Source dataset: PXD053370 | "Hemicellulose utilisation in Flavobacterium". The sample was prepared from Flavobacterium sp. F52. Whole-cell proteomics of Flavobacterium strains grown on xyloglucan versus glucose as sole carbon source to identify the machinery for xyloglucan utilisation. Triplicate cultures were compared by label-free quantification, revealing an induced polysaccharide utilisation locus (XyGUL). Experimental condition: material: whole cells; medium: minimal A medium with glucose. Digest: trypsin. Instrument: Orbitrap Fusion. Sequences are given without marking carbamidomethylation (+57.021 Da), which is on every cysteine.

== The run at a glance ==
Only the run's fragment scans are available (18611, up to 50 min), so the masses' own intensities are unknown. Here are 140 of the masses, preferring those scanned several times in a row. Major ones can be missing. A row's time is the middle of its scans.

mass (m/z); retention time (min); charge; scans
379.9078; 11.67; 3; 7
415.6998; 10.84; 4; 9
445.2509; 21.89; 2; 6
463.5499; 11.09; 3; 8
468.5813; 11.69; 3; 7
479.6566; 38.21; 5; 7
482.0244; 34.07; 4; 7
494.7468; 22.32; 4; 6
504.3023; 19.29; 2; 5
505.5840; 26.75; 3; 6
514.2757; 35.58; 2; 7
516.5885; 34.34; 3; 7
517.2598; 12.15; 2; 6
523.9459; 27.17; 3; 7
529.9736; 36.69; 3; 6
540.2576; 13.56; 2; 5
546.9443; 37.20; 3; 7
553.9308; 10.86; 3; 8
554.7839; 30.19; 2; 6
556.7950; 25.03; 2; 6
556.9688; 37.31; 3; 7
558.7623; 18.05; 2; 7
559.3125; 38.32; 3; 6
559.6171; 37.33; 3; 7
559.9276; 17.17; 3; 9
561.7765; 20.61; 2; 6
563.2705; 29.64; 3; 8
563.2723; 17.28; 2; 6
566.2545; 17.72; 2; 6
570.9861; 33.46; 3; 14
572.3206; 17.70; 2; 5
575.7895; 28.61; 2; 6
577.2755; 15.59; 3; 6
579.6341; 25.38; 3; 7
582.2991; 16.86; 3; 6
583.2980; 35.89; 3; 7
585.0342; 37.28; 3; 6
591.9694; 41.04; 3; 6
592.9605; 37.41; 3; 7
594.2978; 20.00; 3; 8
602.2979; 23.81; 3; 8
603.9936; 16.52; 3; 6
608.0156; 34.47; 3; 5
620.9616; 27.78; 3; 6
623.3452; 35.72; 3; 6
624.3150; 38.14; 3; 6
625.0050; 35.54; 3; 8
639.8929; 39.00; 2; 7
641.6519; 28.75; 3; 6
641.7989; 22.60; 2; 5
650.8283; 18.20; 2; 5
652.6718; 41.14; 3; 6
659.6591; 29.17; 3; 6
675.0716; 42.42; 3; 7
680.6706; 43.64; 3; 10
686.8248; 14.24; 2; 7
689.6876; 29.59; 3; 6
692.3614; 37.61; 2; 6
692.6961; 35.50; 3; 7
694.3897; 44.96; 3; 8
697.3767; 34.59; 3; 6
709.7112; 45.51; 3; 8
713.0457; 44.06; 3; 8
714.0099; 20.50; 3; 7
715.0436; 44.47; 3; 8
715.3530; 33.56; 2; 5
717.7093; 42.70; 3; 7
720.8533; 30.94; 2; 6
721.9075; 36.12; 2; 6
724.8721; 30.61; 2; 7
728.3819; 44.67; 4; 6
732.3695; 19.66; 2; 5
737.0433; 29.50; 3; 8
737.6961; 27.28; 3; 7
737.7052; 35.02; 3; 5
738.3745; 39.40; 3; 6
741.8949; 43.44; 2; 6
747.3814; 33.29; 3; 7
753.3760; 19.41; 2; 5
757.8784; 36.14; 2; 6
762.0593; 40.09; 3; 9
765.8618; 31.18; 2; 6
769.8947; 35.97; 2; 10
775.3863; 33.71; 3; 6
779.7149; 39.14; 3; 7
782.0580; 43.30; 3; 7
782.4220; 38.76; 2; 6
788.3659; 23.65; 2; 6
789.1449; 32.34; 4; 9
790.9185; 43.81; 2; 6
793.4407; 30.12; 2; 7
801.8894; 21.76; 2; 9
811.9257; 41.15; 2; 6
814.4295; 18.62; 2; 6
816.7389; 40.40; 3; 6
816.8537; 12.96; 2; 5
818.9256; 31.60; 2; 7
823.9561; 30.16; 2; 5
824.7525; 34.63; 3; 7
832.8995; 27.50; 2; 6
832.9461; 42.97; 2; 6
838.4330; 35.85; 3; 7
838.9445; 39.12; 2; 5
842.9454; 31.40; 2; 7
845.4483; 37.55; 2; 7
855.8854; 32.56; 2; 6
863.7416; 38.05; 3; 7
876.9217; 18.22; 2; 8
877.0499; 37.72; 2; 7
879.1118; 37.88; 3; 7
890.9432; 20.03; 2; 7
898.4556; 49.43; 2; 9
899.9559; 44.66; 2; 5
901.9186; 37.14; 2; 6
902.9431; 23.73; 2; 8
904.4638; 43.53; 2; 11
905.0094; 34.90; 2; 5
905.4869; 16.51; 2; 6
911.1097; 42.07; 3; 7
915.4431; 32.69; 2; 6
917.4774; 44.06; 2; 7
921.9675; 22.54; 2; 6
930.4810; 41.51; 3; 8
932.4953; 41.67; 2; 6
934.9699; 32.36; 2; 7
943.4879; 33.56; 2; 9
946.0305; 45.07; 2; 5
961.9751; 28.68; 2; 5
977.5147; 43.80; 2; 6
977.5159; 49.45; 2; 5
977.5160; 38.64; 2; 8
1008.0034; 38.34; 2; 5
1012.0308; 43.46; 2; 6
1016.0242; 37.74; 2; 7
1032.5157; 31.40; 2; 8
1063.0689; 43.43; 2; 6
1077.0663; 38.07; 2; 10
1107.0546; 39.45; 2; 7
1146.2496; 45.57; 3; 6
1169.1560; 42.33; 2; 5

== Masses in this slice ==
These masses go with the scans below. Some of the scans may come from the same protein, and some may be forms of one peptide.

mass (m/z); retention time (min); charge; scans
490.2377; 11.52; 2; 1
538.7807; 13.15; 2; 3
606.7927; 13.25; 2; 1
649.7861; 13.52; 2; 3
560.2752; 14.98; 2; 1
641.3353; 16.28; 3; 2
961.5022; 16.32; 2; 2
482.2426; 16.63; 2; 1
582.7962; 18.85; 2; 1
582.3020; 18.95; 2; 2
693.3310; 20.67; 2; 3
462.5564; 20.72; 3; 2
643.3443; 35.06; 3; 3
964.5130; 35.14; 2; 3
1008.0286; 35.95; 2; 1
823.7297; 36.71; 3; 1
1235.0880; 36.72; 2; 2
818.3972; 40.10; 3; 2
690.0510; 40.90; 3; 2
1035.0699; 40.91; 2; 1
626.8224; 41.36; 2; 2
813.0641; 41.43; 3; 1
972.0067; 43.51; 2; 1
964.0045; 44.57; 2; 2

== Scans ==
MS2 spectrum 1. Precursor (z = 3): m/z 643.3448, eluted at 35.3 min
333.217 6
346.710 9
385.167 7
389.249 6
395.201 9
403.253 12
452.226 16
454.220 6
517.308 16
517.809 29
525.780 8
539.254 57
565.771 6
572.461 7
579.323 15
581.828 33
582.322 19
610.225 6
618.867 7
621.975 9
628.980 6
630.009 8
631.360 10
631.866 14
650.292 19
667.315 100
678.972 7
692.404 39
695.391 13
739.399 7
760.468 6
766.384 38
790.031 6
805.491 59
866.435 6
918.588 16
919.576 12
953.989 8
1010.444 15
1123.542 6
Identified fragments:
667.315	y6
805.491	b7
539.254	y5
692.404	b6
766.384	y7
581.828	b10++
650.292	y6-NH3
918.588	b8
517.308	b9++
452.226	y4
1010.444	y9
579.323	b5
631.866	b11++ iso1
695.391	b12++
403.253	b7++
631.360	b11++
346.710	b6++
395.201	y3
1123.542	y10
First choice: KHDVVLILDEVQSGYGR
Reliability: very high, 99%
From: Aminotransferase (NU08_2004, A0A444W0C3, Flavobacterium anhuiense)

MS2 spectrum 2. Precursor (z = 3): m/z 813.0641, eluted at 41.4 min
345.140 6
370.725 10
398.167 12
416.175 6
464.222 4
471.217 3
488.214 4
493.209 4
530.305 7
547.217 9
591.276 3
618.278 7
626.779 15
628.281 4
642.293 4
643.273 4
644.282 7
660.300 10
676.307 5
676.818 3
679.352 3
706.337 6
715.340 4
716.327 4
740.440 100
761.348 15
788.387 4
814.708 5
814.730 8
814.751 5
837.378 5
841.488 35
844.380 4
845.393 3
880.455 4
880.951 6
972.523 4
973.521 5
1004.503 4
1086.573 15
Identified fragments:
740.440	y6
841.488	y7
1086.573	y9
761.348	b7
398.167	b4-H2O
370.725	y6++
660.300	b6
547.217	b5
530.305	y4
416.175	b4
345.140	b3
973.521	y8 iso1
972.523	y8
844.380	b8-H2O
643.273	b6-NH3
642.293	b6-H2O
First choice: NETAMLTTFNEVNMTPINQIR
Reliability: very high, 99%

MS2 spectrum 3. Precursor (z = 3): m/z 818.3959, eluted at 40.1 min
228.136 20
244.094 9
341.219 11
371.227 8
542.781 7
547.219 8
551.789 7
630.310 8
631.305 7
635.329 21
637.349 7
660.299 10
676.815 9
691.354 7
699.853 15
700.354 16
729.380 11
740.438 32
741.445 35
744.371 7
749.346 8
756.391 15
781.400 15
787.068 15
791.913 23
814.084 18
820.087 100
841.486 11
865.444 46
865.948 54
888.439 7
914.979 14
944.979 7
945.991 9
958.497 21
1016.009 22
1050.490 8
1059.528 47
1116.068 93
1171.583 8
Relative to scan 2, this peptide measures about 16.00 Da heavier. Shared peaks include that scan's b5, b6, y6 and y7.
Identified fragments:
740.438	y6
841.486	y7
660.299	b6
244.094	b2
547.219	b5
542.781	y9-H2O++
551.789	y9++
944.979	y16-H2O++
888.439	y15-H2O++
First choice: NETAMLTTFNEVNM(+15.99)TPINQIR
Reliability: high, 90%

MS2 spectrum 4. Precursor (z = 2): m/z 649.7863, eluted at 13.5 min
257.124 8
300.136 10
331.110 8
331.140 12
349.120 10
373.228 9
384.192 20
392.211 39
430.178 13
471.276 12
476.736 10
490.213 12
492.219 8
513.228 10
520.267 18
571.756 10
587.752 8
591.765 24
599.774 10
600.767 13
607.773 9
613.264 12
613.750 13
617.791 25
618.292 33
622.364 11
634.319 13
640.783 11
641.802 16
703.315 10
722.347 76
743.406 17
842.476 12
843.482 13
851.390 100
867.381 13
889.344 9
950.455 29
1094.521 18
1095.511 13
Identified fragments:
851.390	y8
722.347	y7
392.211	y4
618.292	parent-CH4SO++ iso1
950.455	y9
617.791	parent-CH4SO++
1094.521	y11
520.267	y5
430.178	b5-H2O
331.140	int(AMQ)
640.783	parent-H2O++
513.228	b6-CH4SO
349.120	b4
889.344	b9-H2O
331.110	b4-H2O
First choice: GM(+15.99)GSVEAMQTGSK
Reliability: very high, 99%
From: Inosine-5'-monophosphate dehydrogenase (guaB, A0A444VY22, Flavobacterium anhuiense)

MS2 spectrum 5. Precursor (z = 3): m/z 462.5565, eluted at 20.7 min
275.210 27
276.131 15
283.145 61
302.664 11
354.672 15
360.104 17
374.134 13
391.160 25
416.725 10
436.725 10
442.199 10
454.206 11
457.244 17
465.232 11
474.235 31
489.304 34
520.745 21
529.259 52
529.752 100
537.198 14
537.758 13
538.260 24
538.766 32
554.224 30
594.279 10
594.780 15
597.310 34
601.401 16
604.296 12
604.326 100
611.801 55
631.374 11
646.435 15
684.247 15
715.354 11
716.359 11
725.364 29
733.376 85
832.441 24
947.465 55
Identified fragments:
529.752	y9-NH3++
604.326	y5
733.376	y6
283.145	a2
947.465	y8
611.801	y10++
529.259	y9-H2O++
489.304	y4
538.766	y9++ iso1
474.235	y8++
554.224	b4
275.210	y2
391.160	int(FQD)
538.260	y9++
832.441	y7
360.104	int(EDD)
537.198	b4-NH3
465.232	y8-H2O++
715.354	y6-H2O
716.359	y6-NH3
302.664	y5++
416.725	y7++
First choice: YFQDVEDDVKK
Reliability: very high, 99%
From: Inosine-5'-monophosphate dehydrogenase (guaB, A0A444VY22, Flavobacterium anhuiense)

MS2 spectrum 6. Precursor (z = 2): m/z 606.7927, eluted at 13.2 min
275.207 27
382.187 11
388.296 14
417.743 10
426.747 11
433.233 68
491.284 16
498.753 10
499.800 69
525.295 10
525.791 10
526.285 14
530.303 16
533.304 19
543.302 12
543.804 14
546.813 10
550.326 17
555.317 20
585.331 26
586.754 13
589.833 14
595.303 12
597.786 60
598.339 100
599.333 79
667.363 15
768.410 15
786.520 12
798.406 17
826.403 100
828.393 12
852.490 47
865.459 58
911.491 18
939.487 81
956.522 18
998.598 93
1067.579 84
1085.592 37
Identified fragments:
433.233	y8++
597.786	parent-H2O++
865.459	y8
530.303	y5
667.363	y6
768.410	y7
498.753	y9++
First choice: ESMPTHVNAAR
Reliability: very high, 99%
Further peaks fit a co-eluting peptide: NTPDRLEIKK, 2+, precursor 607.35. Ions: y2 275.207, y6 786.520, b7 826.403, b8 939.487, y8 998.598, b9 1067.579

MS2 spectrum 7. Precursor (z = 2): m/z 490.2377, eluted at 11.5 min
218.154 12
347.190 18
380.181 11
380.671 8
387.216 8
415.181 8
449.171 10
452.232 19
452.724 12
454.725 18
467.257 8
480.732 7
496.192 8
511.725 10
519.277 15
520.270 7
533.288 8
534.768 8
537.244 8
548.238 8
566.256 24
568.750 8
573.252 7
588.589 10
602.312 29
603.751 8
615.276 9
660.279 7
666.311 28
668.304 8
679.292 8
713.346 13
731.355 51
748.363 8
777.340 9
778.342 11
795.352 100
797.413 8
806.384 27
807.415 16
Identified fragments:
795.352	y7
731.355	y7-CH4SO
602.312	y6-CH4SO
666.311	y6
454.725	y8++
347.190	y3
519.277	y5
218.154	y2
778.342	y7-NH3
449.171	int(EM(+15.99)TA)
615.276	b6-H2O
777.340	y7-H2O
First choice: ALEM(+15.99)TAEAK
Reliability: high, 90%
From: Tetratricopeptide repeat-containing protein (SAMN02927916_1345, A0ABY0LH87, Flavobacterium anhuiense)

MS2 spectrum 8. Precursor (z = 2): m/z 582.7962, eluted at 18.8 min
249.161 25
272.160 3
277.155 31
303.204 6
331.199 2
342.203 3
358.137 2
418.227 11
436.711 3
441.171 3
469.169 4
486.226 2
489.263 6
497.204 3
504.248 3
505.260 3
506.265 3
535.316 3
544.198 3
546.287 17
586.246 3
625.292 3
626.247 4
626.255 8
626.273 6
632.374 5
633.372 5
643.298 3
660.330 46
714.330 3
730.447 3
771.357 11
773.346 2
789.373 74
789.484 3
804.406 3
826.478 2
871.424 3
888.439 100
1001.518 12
Identified fragments:
888.439	y9
789.373	y8
660.330	y7
277.155	b2
249.161	a2
546.287	y6
1001.518	y10
771.357	y8-H2O
418.227	y4
489.263	y5
303.204	y3
342.203	int(LVE)
505.260	b4
643.298	y7-NH3
871.424	y9-NH3
358.137	int(NGAD)
First choice: YLVENGADGVK
Reliability: very high, 99%
From: Inosine-5'-monophosphate dehydrogenase (guaB, A0A444VY22, Flavobacterium anhuiense)

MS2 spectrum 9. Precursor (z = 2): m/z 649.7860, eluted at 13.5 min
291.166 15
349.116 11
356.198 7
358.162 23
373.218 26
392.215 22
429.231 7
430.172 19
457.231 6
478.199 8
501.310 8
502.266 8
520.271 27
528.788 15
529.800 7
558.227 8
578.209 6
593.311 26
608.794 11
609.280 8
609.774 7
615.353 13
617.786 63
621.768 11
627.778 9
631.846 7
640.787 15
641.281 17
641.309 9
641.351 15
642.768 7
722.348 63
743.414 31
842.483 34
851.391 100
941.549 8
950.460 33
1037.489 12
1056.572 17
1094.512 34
The same precursor as scan 4 and at about the same time. Recurring here: scan 4's b4, y4, y5, y7, y8, y9 and y11.
Identified fragments:
851.391	y8
722.348	y7
617.786	parent-CH4SO++
1094.512	y11
950.460	y9
520.271	y5
392.215	y4
430.172	b5-H2O
641.281	parent-NH3++
640.787	parent-H2O++
291.166	y3
1037.489	y10
349.116	b4
502.266	y5-H2O
First choice: GM(+15.99)GSVEAMQTGSK
Reliability: very high, 99%
From: Inosine-5'-monophosphate dehydrogenase (guaB, A0A444VY22, Flavobacterium anhuiense)

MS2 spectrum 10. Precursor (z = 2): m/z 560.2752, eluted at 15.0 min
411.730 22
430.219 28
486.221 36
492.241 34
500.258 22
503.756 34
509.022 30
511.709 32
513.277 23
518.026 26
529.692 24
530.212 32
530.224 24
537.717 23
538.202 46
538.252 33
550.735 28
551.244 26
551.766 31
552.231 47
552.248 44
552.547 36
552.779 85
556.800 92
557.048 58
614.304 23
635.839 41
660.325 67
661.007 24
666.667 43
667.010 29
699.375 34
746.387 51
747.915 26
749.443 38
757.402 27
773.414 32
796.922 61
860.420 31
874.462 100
Identified fragments:
874.462	y8
660.325	y6
773.414	y7
551.766	parent-NH3++
First choice: NMTIEQQAGK
Reliability: high, 90%
From: Inosine-5'-monophosphate dehydrogenase (guaB, A0A444VY22, Flavobacterium anhuiense)

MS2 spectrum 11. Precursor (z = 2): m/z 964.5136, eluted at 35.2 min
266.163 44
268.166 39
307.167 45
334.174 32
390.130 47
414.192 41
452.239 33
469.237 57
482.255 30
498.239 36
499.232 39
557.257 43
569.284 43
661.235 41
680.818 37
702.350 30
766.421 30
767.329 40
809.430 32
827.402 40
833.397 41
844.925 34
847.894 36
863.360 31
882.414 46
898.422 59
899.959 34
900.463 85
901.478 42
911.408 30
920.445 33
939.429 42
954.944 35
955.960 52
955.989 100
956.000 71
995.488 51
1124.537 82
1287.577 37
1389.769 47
Identified fragments:
900.463	y16++
956.000	parent-NH3++
1389.769	b12
266.163	b2
First choice: KHDVVLILDEVQSGYGR
Reliability: low, 60%
From: Aminotransferase (NU08_2004, A0A444W0C3, Flavobacterium anhuiense), if the peptide is right

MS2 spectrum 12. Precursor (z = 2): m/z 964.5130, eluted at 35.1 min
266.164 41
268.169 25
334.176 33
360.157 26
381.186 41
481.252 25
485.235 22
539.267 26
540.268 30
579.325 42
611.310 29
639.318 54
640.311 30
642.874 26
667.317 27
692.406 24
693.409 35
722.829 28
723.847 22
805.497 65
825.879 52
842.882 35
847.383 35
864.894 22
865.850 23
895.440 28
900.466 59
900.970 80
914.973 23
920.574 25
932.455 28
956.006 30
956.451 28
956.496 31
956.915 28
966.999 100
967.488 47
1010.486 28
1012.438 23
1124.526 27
Same neutral mass as scan 1, in a different charge state and at about the same time. Recurring here: scan 1's b5, b6, b7, y5 and y6.
Identified fragments:
900.970	y16++ iso1
805.497	b7
900.466	y16++
579.325	b5
266.164	b2
381.186	b3
956.006	parent-NH3++
895.440	y8
667.317	y6
539.267	y5
692.406	b6
First choice: KHDVVLILDEVQSGYGR
Reliability: very high, 99%
From: Aminotransferase (NU08_2004, A0A444W0C3, Flavobacterium anhuiense)

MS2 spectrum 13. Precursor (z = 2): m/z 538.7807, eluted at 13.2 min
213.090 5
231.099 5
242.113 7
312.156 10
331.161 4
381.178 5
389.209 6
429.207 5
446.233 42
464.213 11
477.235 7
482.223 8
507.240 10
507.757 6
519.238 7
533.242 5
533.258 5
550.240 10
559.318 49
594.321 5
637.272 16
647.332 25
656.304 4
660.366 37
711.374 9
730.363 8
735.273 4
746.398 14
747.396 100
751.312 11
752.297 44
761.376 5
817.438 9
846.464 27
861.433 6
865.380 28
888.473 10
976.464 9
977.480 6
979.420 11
Identified fragments:
647.332	y6
746.398	y7
888.473	y9
817.438	y8
477.235	y4
242.113	b3-H2O
331.161	b4
First choice: TSAAVAVTDNK
Reliability: high, 90%
From: Aminotransferase (NU08_2004, A0A444W0C3, Flavobacterium anhuiense)
Further peaks fit a co-eluting peptide: ETVSTIGNQK, 2+, precursor 538.78. Ions: y3 389.209, y4 446.233, y5 559.318, y6 660.366, y7 747.396, y8 846.464

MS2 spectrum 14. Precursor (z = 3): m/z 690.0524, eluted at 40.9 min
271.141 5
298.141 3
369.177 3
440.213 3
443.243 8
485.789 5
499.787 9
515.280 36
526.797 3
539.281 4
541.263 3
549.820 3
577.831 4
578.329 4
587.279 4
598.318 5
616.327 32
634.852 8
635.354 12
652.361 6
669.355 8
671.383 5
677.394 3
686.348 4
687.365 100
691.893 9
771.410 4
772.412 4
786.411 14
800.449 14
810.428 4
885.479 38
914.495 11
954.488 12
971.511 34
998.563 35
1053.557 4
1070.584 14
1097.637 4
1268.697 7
Identified fragments:
687.365	y7
515.280	y5
998.563	b9
971.511	y10
616.327	y6
1070.584	y11
800.449	y8
954.488	y10-NH3
635.354	b12++ iso1
914.495	y9
499.787	b9++
634.852	b12++
669.355	y7-H2O
1268.697	b12
652.361	int(PQIDVV)
271.141	int(VGN)
598.318	y6-H2O
1097.637	b10
578.329	b11++ iso1
577.831	b11++
1053.557	y11-NH3
369.177	int(PEAA)
298.141	int(PEA)
First choice: AKFPQIDVVVGNIATPEAAK
Reliability: high, 90%
From: Inosine-5'-monophosphate dehydrogenase (guaB, A0A444VY22, Flavobacterium anhuiense)

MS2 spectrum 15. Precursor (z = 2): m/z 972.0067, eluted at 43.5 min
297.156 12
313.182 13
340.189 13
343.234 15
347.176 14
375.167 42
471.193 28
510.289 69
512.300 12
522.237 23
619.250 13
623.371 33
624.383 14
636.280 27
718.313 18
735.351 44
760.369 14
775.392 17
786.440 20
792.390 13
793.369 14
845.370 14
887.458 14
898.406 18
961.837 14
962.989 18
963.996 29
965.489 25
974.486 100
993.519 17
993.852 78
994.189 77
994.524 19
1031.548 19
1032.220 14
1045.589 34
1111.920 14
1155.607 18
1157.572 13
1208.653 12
Identified fragments:
735.351	b6
375.167	b3
1045.589	y9
636.280	b5
522.237	b4
898.406	b7
962.989	parent-H2O++
343.234	y3
347.176	a3
619.250	b5-NH3
1208.653	y10
First choice: M(+15.99)NLFNVYPLYDITPVK
Reliability: high, 90%
From: Aminotransferase (NU08_2004, A0A444W0C3, Flavobacterium anhuiense)

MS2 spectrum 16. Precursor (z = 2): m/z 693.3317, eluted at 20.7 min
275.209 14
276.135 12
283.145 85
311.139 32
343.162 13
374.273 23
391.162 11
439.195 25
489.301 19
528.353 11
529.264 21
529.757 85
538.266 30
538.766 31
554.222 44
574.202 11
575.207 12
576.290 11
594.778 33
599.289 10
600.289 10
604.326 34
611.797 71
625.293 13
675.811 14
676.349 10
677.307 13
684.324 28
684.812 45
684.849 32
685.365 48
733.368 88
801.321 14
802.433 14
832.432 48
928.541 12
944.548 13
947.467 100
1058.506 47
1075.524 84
The same neutral mass as scan 5, at another charge and at about the same time. Recurring here: scan 5's y2, y4, y5, y6, y7, y8, y9++ and y10++.
Identified fragments:
947.467	y8
733.368	y6
529.757	y9-NH3++
283.145	a2
1075.524	y9
611.797	y10++
832.432	y7
1058.506	y9-NH3
684.812	parent-NH3++
554.222	b4
604.326	y5
311.139	b2
538.766	y9++ iso1
538.266	y9++
684.324	parent-H2O++
439.195	b3
374.273	y3
529.264	y9-H2O++
489.301	y4
275.209	y2
343.162	int(QDV)
276.135	int(FQ)
391.162	int(FQD)
First choice: YFQDVEDDVKK
Reliability: very high, 99%
From: Inosine-5'-monophosphate dehydrogenase (guaB, A0A444VY22, Flavobacterium anhuiense)

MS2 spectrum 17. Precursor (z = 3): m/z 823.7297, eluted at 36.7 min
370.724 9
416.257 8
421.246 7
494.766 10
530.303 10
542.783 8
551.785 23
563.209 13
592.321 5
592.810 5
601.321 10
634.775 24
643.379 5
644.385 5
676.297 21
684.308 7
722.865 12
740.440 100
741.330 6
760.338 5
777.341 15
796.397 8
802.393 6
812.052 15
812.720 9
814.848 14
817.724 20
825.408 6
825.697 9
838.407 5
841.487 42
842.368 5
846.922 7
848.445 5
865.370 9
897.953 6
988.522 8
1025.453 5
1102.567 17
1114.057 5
Against scan 3, the neutral mass is about 16.00 Da heavier. Recurring here: scan 3's y6, y7 and y9++. Shifted by that mass: that scan's b5 to 563.209, b6 to 676.297.
Identified fragments:
740.440	y6
841.487	y7
551.785	y9++
676.297	b6
817.724	parent-H2O+++
1102.567	y9
777.341	b7
563.209	b5
722.865	y12++
530.303	y4
494.766	y8++
601.321	y10++
370.724	y6++
796.397	y13++
988.522	y8
416.257	y3
542.783	y9-H2O++
846.922	y14++
421.246	y7++
802.393	parent-CH4SO+++
1025.453	b9
592.810	y10-NH3++
592.321	y10-H2O++
838.407	y14-NH3++
643.379	y5
First choice: NETAM(+15.99)LTTFNEVNM(+15.99)TPINQIR
Reliability: very high, 99%

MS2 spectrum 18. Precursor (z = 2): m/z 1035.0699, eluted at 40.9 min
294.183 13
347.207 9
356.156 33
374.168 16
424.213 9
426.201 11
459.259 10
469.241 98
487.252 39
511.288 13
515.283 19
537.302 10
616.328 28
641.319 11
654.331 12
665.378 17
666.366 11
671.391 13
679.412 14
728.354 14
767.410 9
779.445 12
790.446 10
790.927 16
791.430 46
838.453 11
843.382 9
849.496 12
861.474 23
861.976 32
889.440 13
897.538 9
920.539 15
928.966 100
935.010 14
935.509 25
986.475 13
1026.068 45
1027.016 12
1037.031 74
Identified fragments:
1026.068	parent-NH3++
861.976	y17++ iso1
616.328	y6
935.509	y18++ iso1
861.474	y17++
515.283	y5
935.010	y18++
347.207	b3
First choice: AKFPQIDVVVGNIATPEAAK at M+1
Reliability: very low, 30%
From: Inosine-5'-monophosphate dehydrogenase (guaB, A0A444VY22, Flavobacterium anhuiense), if the peptide is right

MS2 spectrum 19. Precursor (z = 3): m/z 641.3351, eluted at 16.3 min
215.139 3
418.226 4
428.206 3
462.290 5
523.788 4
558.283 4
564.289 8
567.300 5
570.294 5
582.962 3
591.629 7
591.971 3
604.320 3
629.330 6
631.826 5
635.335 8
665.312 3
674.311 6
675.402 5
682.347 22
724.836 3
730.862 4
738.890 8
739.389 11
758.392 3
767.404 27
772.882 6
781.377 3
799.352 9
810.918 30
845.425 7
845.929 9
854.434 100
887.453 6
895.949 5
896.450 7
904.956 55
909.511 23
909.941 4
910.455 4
Identified fragments:
854.434	y16++
904.956	y17++
810.918	y15++
767.404	y14++
909.511	y8
682.347	y12++
739.389	y13++ iso1
845.929	y16-NH3++
738.890	y13++
635.335	parent-H2O+++
845.425	y16-H2O++
896.450	y17-NH3++
675.402	y6
567.300	y10++
631.826	y11++
462.290	y4
895.949	y17-H2O++
523.788	y9++
730.862	b14++
758.392	y14-H2O++
215.139	b2
781.377	b15++
First choice: ITSSGITESHPHNVTITK
Reliability: very high, 99%
From: Inosine-5'-monophosphate dehydrogenase (guaB, A0A444VY22, Flavobacterium anhuiense)

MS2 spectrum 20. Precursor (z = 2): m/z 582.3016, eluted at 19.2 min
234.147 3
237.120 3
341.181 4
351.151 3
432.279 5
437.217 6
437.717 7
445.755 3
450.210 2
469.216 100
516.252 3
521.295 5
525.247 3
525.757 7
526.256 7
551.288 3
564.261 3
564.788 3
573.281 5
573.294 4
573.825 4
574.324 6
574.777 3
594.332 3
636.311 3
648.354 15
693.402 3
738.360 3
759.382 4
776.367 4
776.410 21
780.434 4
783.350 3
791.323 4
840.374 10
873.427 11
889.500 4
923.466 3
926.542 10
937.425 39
Identified fragments:
469.216	y9++
937.425	y9
873.427	y9-CH4SO
840.374	y8
526.256	y10++ iso1
525.757	y10++
437.717	y9-CH4SO++ iso1
437.217	y9-CH4SO++
521.295	y5
573.294	parent-H2O++
234.147	y2
783.350	y7
636.311	y6
First choice: IIPGM(+15.99)DSSLSK
Reliability: very high, 99%

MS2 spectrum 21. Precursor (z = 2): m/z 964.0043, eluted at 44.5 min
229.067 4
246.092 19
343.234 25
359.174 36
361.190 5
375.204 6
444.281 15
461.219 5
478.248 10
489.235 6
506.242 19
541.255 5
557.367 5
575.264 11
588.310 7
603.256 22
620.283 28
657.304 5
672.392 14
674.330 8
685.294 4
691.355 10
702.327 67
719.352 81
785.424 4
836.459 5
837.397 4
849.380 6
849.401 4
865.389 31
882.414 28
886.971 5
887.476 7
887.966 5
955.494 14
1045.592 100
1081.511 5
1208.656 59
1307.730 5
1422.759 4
Compared with scan 15, this peptide measures about 16.00 Da lighter. Shared peaks include scan 15's y3, y9 and y10. Shifted by that mass: that scan's b4 to 506.242, b5 to 620.283, b6 to 719.352, b7 to 882.414.
Identified fragments:
1045.592	y9
719.352	b6
702.327	b6-NH3
1208.656	y10
359.174	b3
865.389	b7-NH3
620.283	b5
882.414	b7
343.234	y3
603.256	b5-NH3
246.092	b2
506.242	b4
444.281	y4
955.494	parent-NH3++
672.392	y6
478.248	a4
691.355	a6
489.235	int(PLYD)
375.204	int(NLF)
361.190	int(FNV)
557.367	y5
1307.730	y11
229.067	b2-NH3
First choice: MNLFNVYPLYDITPVK
Reliability: very high, 99%
From: Aminotransferase (NU08_2004, A0A444W0C3, Flavobacterium anhuiense)

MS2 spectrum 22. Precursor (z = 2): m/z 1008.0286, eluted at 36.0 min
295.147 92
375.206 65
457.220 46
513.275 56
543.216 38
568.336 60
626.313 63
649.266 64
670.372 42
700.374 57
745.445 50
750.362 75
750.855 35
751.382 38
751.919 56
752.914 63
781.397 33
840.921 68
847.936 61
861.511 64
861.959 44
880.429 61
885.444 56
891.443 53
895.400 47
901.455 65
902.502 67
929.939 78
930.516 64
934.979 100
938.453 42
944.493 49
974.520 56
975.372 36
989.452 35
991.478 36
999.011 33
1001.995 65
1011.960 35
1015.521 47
Identified fragments:
934.979	b17++
295.147	b2
840.921	b15-H2O++
930.516	y9
751.919	y14++
745.445	y7
999.011	parent-H2O++
First choice: FFAFQHHGINADIISVAK
Reliability: high, 90%
From: Aminotransferase (NU08_2004, A0A444W0C3, Flavobacterium anhuiense)

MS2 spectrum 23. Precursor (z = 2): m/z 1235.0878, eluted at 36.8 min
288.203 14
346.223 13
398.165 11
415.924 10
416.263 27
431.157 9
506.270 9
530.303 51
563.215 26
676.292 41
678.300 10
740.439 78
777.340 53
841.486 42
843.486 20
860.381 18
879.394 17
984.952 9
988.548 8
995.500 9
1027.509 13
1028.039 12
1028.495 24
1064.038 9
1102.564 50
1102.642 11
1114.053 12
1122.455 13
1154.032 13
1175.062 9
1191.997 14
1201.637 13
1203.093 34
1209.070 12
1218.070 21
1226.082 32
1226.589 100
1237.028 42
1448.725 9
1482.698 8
The same neutral mass as scan 17, in a different charge state and at about the same time. The peaks in common include scan 17's b5, b6, b7, y3, y4, y6, y7 and y9.
Identified fragments:
1226.589	parent-NH3++
740.439	y6
777.340	b7
530.303	y4
1102.564	y9
841.486	y7
676.292	b6
1203.093	parent-CH4SO++
1226.082	parent-H2O++
416.263	y3
563.215	b5
860.381	b8-H2O
288.203	y2
1027.509	y17++
1122.455	b10-NH3
1201.637	y10
398.165	b4-H2O
995.500	y17-CH4SO++
First choice: NETAM(+15.99)LTTFNEVNM(+15.99)TPINQIR
Reliability: very high, 99%

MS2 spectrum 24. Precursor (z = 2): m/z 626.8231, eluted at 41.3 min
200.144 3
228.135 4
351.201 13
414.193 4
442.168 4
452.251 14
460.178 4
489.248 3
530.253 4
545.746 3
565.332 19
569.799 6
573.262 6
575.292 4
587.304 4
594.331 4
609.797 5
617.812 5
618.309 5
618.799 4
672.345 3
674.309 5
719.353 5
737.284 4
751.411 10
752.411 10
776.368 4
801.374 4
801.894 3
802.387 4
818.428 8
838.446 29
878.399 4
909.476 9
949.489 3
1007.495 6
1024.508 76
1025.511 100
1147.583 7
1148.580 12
Identified fragments: nothing assigned
First choice: unassigned
Some peaks fit a peptide that may have been co-isolated: NIDASWLTFGK, 2+, precursor 626.32. Ions: b2 228.135, y3 351.201, y4 452.251, y5 565.332, y6 751.411, y7 838.446, y9 1024.508

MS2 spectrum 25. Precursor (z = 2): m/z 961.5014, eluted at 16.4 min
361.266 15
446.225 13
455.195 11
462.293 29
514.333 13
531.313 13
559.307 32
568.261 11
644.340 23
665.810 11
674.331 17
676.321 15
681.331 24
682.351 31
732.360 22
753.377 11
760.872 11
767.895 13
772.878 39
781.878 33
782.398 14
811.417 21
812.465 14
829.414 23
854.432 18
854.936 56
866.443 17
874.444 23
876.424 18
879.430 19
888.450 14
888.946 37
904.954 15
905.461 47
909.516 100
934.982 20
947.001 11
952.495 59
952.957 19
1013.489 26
Same neutral mass as scan 19, at another charge and at about the same time. Shared peaks include scan 19's y4, y8, y12++, y16++ and y17++.
Identified fragments:
909.516	y8
952.495	parent-H2O++
772.878	b15-NH3++
559.307	b6
682.351	y12++
462.293	y4
1013.489	b10
681.331	b13++
829.414	b16-NH3++
876.424	b9
854.432	y16++
904.954	y17++
812.465	y7
888.450	b17++
531.313	a6
446.225	b5
First choice: ITSSGITESHPHNVTITK
Reliability: very high, 99%
From: Inosine-5'-monophosphate dehydrogenase (guaB, A0A444VY22, Flavobacterium anhuiense)

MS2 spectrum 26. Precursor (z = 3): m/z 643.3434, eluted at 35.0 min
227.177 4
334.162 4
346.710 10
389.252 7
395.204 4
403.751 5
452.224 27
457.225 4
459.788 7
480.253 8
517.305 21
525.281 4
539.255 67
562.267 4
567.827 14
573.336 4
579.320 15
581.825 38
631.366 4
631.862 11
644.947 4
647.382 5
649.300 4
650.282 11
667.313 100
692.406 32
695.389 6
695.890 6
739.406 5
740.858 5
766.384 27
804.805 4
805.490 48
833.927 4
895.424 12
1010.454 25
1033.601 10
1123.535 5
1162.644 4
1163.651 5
Same neutral mass as scan 12, at another charge and at about the same time. The peaks in common include that scan's b5, b6, b7, y5, y6 and y8.
Identified fragments:
667.313	y6
539.255	y5
805.490	b7
581.825	b10++
692.406	b6
766.384	y7
452.224	y4
1010.454	y9
517.305	b9++
579.320	b5
895.424	y8
650.282	y6-NH3
346.710	b6++
1033.601	b9
480.253	b4
459.788	b8++
695.890	b12++ iso1
695.389	b12++
1163.651	b10 iso1
1123.535	y10
649.300	y6-H2O
562.267	y10++
631.366	b11++
1162.644	b10
334.162	y6++
227.177	int(LI)
395.204	y3
457.225	int(LDEV)
First choice: KHDVVLILDEVQSGYGR
Reliability: very high, 99%
From: Aminotransferase (NU08_2004, A0A444W0C3, Flavobacterium anhuiense)

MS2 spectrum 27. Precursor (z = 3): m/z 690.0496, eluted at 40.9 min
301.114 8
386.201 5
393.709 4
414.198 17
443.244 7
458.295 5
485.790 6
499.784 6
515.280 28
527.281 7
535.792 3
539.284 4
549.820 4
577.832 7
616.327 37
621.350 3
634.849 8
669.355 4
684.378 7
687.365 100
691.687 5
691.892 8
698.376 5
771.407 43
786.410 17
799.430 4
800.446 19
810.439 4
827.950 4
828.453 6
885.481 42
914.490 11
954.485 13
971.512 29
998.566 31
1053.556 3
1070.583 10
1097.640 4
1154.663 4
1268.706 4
The same precursor as scan 14 and at about the same time. Recurring here: scan 14's b12, b12++, y5, y6, y7, y9, y10 and y11.
Identified fragments:
687.365	y7
616.327	y6
998.566	b9
971.512	y10
515.280	y5
954.485	y10-NH3
914.490	y9
1070.583	y11
634.849	b12++
527.281	y11-NH3++
577.832	b11++
684.378	parent-NH3+++
499.784	b9++
1268.706	b12
1097.640	b10
669.355	y7-H2O
1154.663	b11
1053.556	y11-NH3
535.792	y11++
First choice: AKFPQIDVVVGNIATPEAAK
Reliability: high, 90%
From: Inosine-5'-monophosphate dehydrogenase (guaB, A0A444VY22, Flavobacterium anhuiense)

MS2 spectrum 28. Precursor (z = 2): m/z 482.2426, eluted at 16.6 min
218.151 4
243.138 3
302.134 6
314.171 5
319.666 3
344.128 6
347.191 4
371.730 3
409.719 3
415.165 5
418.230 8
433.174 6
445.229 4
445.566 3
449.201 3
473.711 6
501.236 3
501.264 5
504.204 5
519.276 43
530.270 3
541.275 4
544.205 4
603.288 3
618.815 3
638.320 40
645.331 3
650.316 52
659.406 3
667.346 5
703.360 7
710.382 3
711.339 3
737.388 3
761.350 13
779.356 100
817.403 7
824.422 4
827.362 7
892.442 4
Relative to scan 7, the neutral mass is about 15.99 Da lighter. Recurring here: that scan's y2, y3 and y5. Moved by the same mass: that scan's y6 to 650.316, y7 to 779.356.
Identified fragments:
779.356	y7
650.316	y6
519.276	y5
761.350	y7-H2O
418.230	y4
302.134	int(TAE)
433.174	int(EMTA)
501.264	y5-H2O
314.171	b3
218.151	y2
892.442	y8
347.191	y3
First choice: ALEMTAEAK
Reliability: very high, 99%
From: Tetratricopeptide repeat-containing protein (SAMN02927916_1345, A0ABY0LH87, Flavobacterium anhuiense)
Further peaks fit a co-eluting peptide: IPLNGQSVPHEQK, 3+, precursor 482.93. Ions: y4 541.275, y5 638.320, b7 710.382, y6 737.388, y7 824.422

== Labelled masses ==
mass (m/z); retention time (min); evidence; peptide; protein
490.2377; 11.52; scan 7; ALEM(+15.99)TAEAK; Tetratricopeptide repeat-containing protein (A0ABY0LH87)
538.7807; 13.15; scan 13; TSAAVAVTDNK; Aminotransferase (A0A444W0C3)
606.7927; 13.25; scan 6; ESMPTHVNAAR; -
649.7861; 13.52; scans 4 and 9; GM(+15.99)GSVEAMQTGSK; guaB
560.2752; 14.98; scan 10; NMTIEQQAGK; guaB
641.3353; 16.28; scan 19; ITSSGITESHPHNVTITK; guaB
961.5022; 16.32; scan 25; ITSSGITESHPHNVTITK; guaB
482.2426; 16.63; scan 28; ALEMTAEAK; Tetratricopeptide repeat-containing protein (A0ABY0LH87)
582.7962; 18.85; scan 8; YLVENGADGVK; guaB
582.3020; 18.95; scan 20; IIPGM(+15.99)DSSLSK; -
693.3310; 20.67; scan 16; YFQDVEDDVKK; guaB
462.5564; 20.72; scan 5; YFQDVEDDVKK; guaB
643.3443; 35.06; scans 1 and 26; KHDVVLILDEVQSGYGR; Aminotransferase (A0A444W0C3)
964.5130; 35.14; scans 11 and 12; KHDVVLILDEVQSGYGR; Aminotransferase (A0A444W0C3)
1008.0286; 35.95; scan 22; FFAFQHHGINADIISVAK; Aminotransferase (A0A444W0C3)
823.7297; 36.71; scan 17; NETAM(+15.99)LTTFNEVNM(+15.99)TPINQIR; -
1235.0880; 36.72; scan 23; NETAM(+15.99)LTTFNEVNM(+15.99)TPINQIR; -
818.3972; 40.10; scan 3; NETAMLTTFNEVNM(+15.99)TPINQIR; -
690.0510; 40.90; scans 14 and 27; AKFPQIDVVVGNIATPEAAK; guaB
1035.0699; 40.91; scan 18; AKFPQIDVVVGNIATPEAAK at M+1 (only a guess); guaB, if the peptide is right
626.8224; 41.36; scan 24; not assigned; -
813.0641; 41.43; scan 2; NETAMLTTFNEVNMTPINQIR; -
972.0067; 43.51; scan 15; M(+15.99)NLFNVYPLYDITPVK; Aminotransferase (A0A444W0C3)
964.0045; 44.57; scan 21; MNLFNVYPLYDITPVK; Aminotransferase (A0A444W0C3)

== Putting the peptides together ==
- Scans 1, 12, 13, 15, 21, 22 and 26: 4 peptides of Aminotransferase (NU08_2004, A0A444W0C3, Flavobacterium anhuiense). These scans cover residues 1-16, 127-137, 200-216 and 220-237 of its 379 residues. Scan 11 may belong here too.
- Scans 4, 5, 8, 9, 10, 14, 16, 19, 25 and 27: 6 peptides of Inosine-5'-monophosphate dehydrogenase (guaB, A0A444VY22, Flavobacterium anhuiense). These scans cover residues 77-86, 269-299, 390-402, 405-415 and 466-483 of its 490 residues. Scan 18 may belong here too.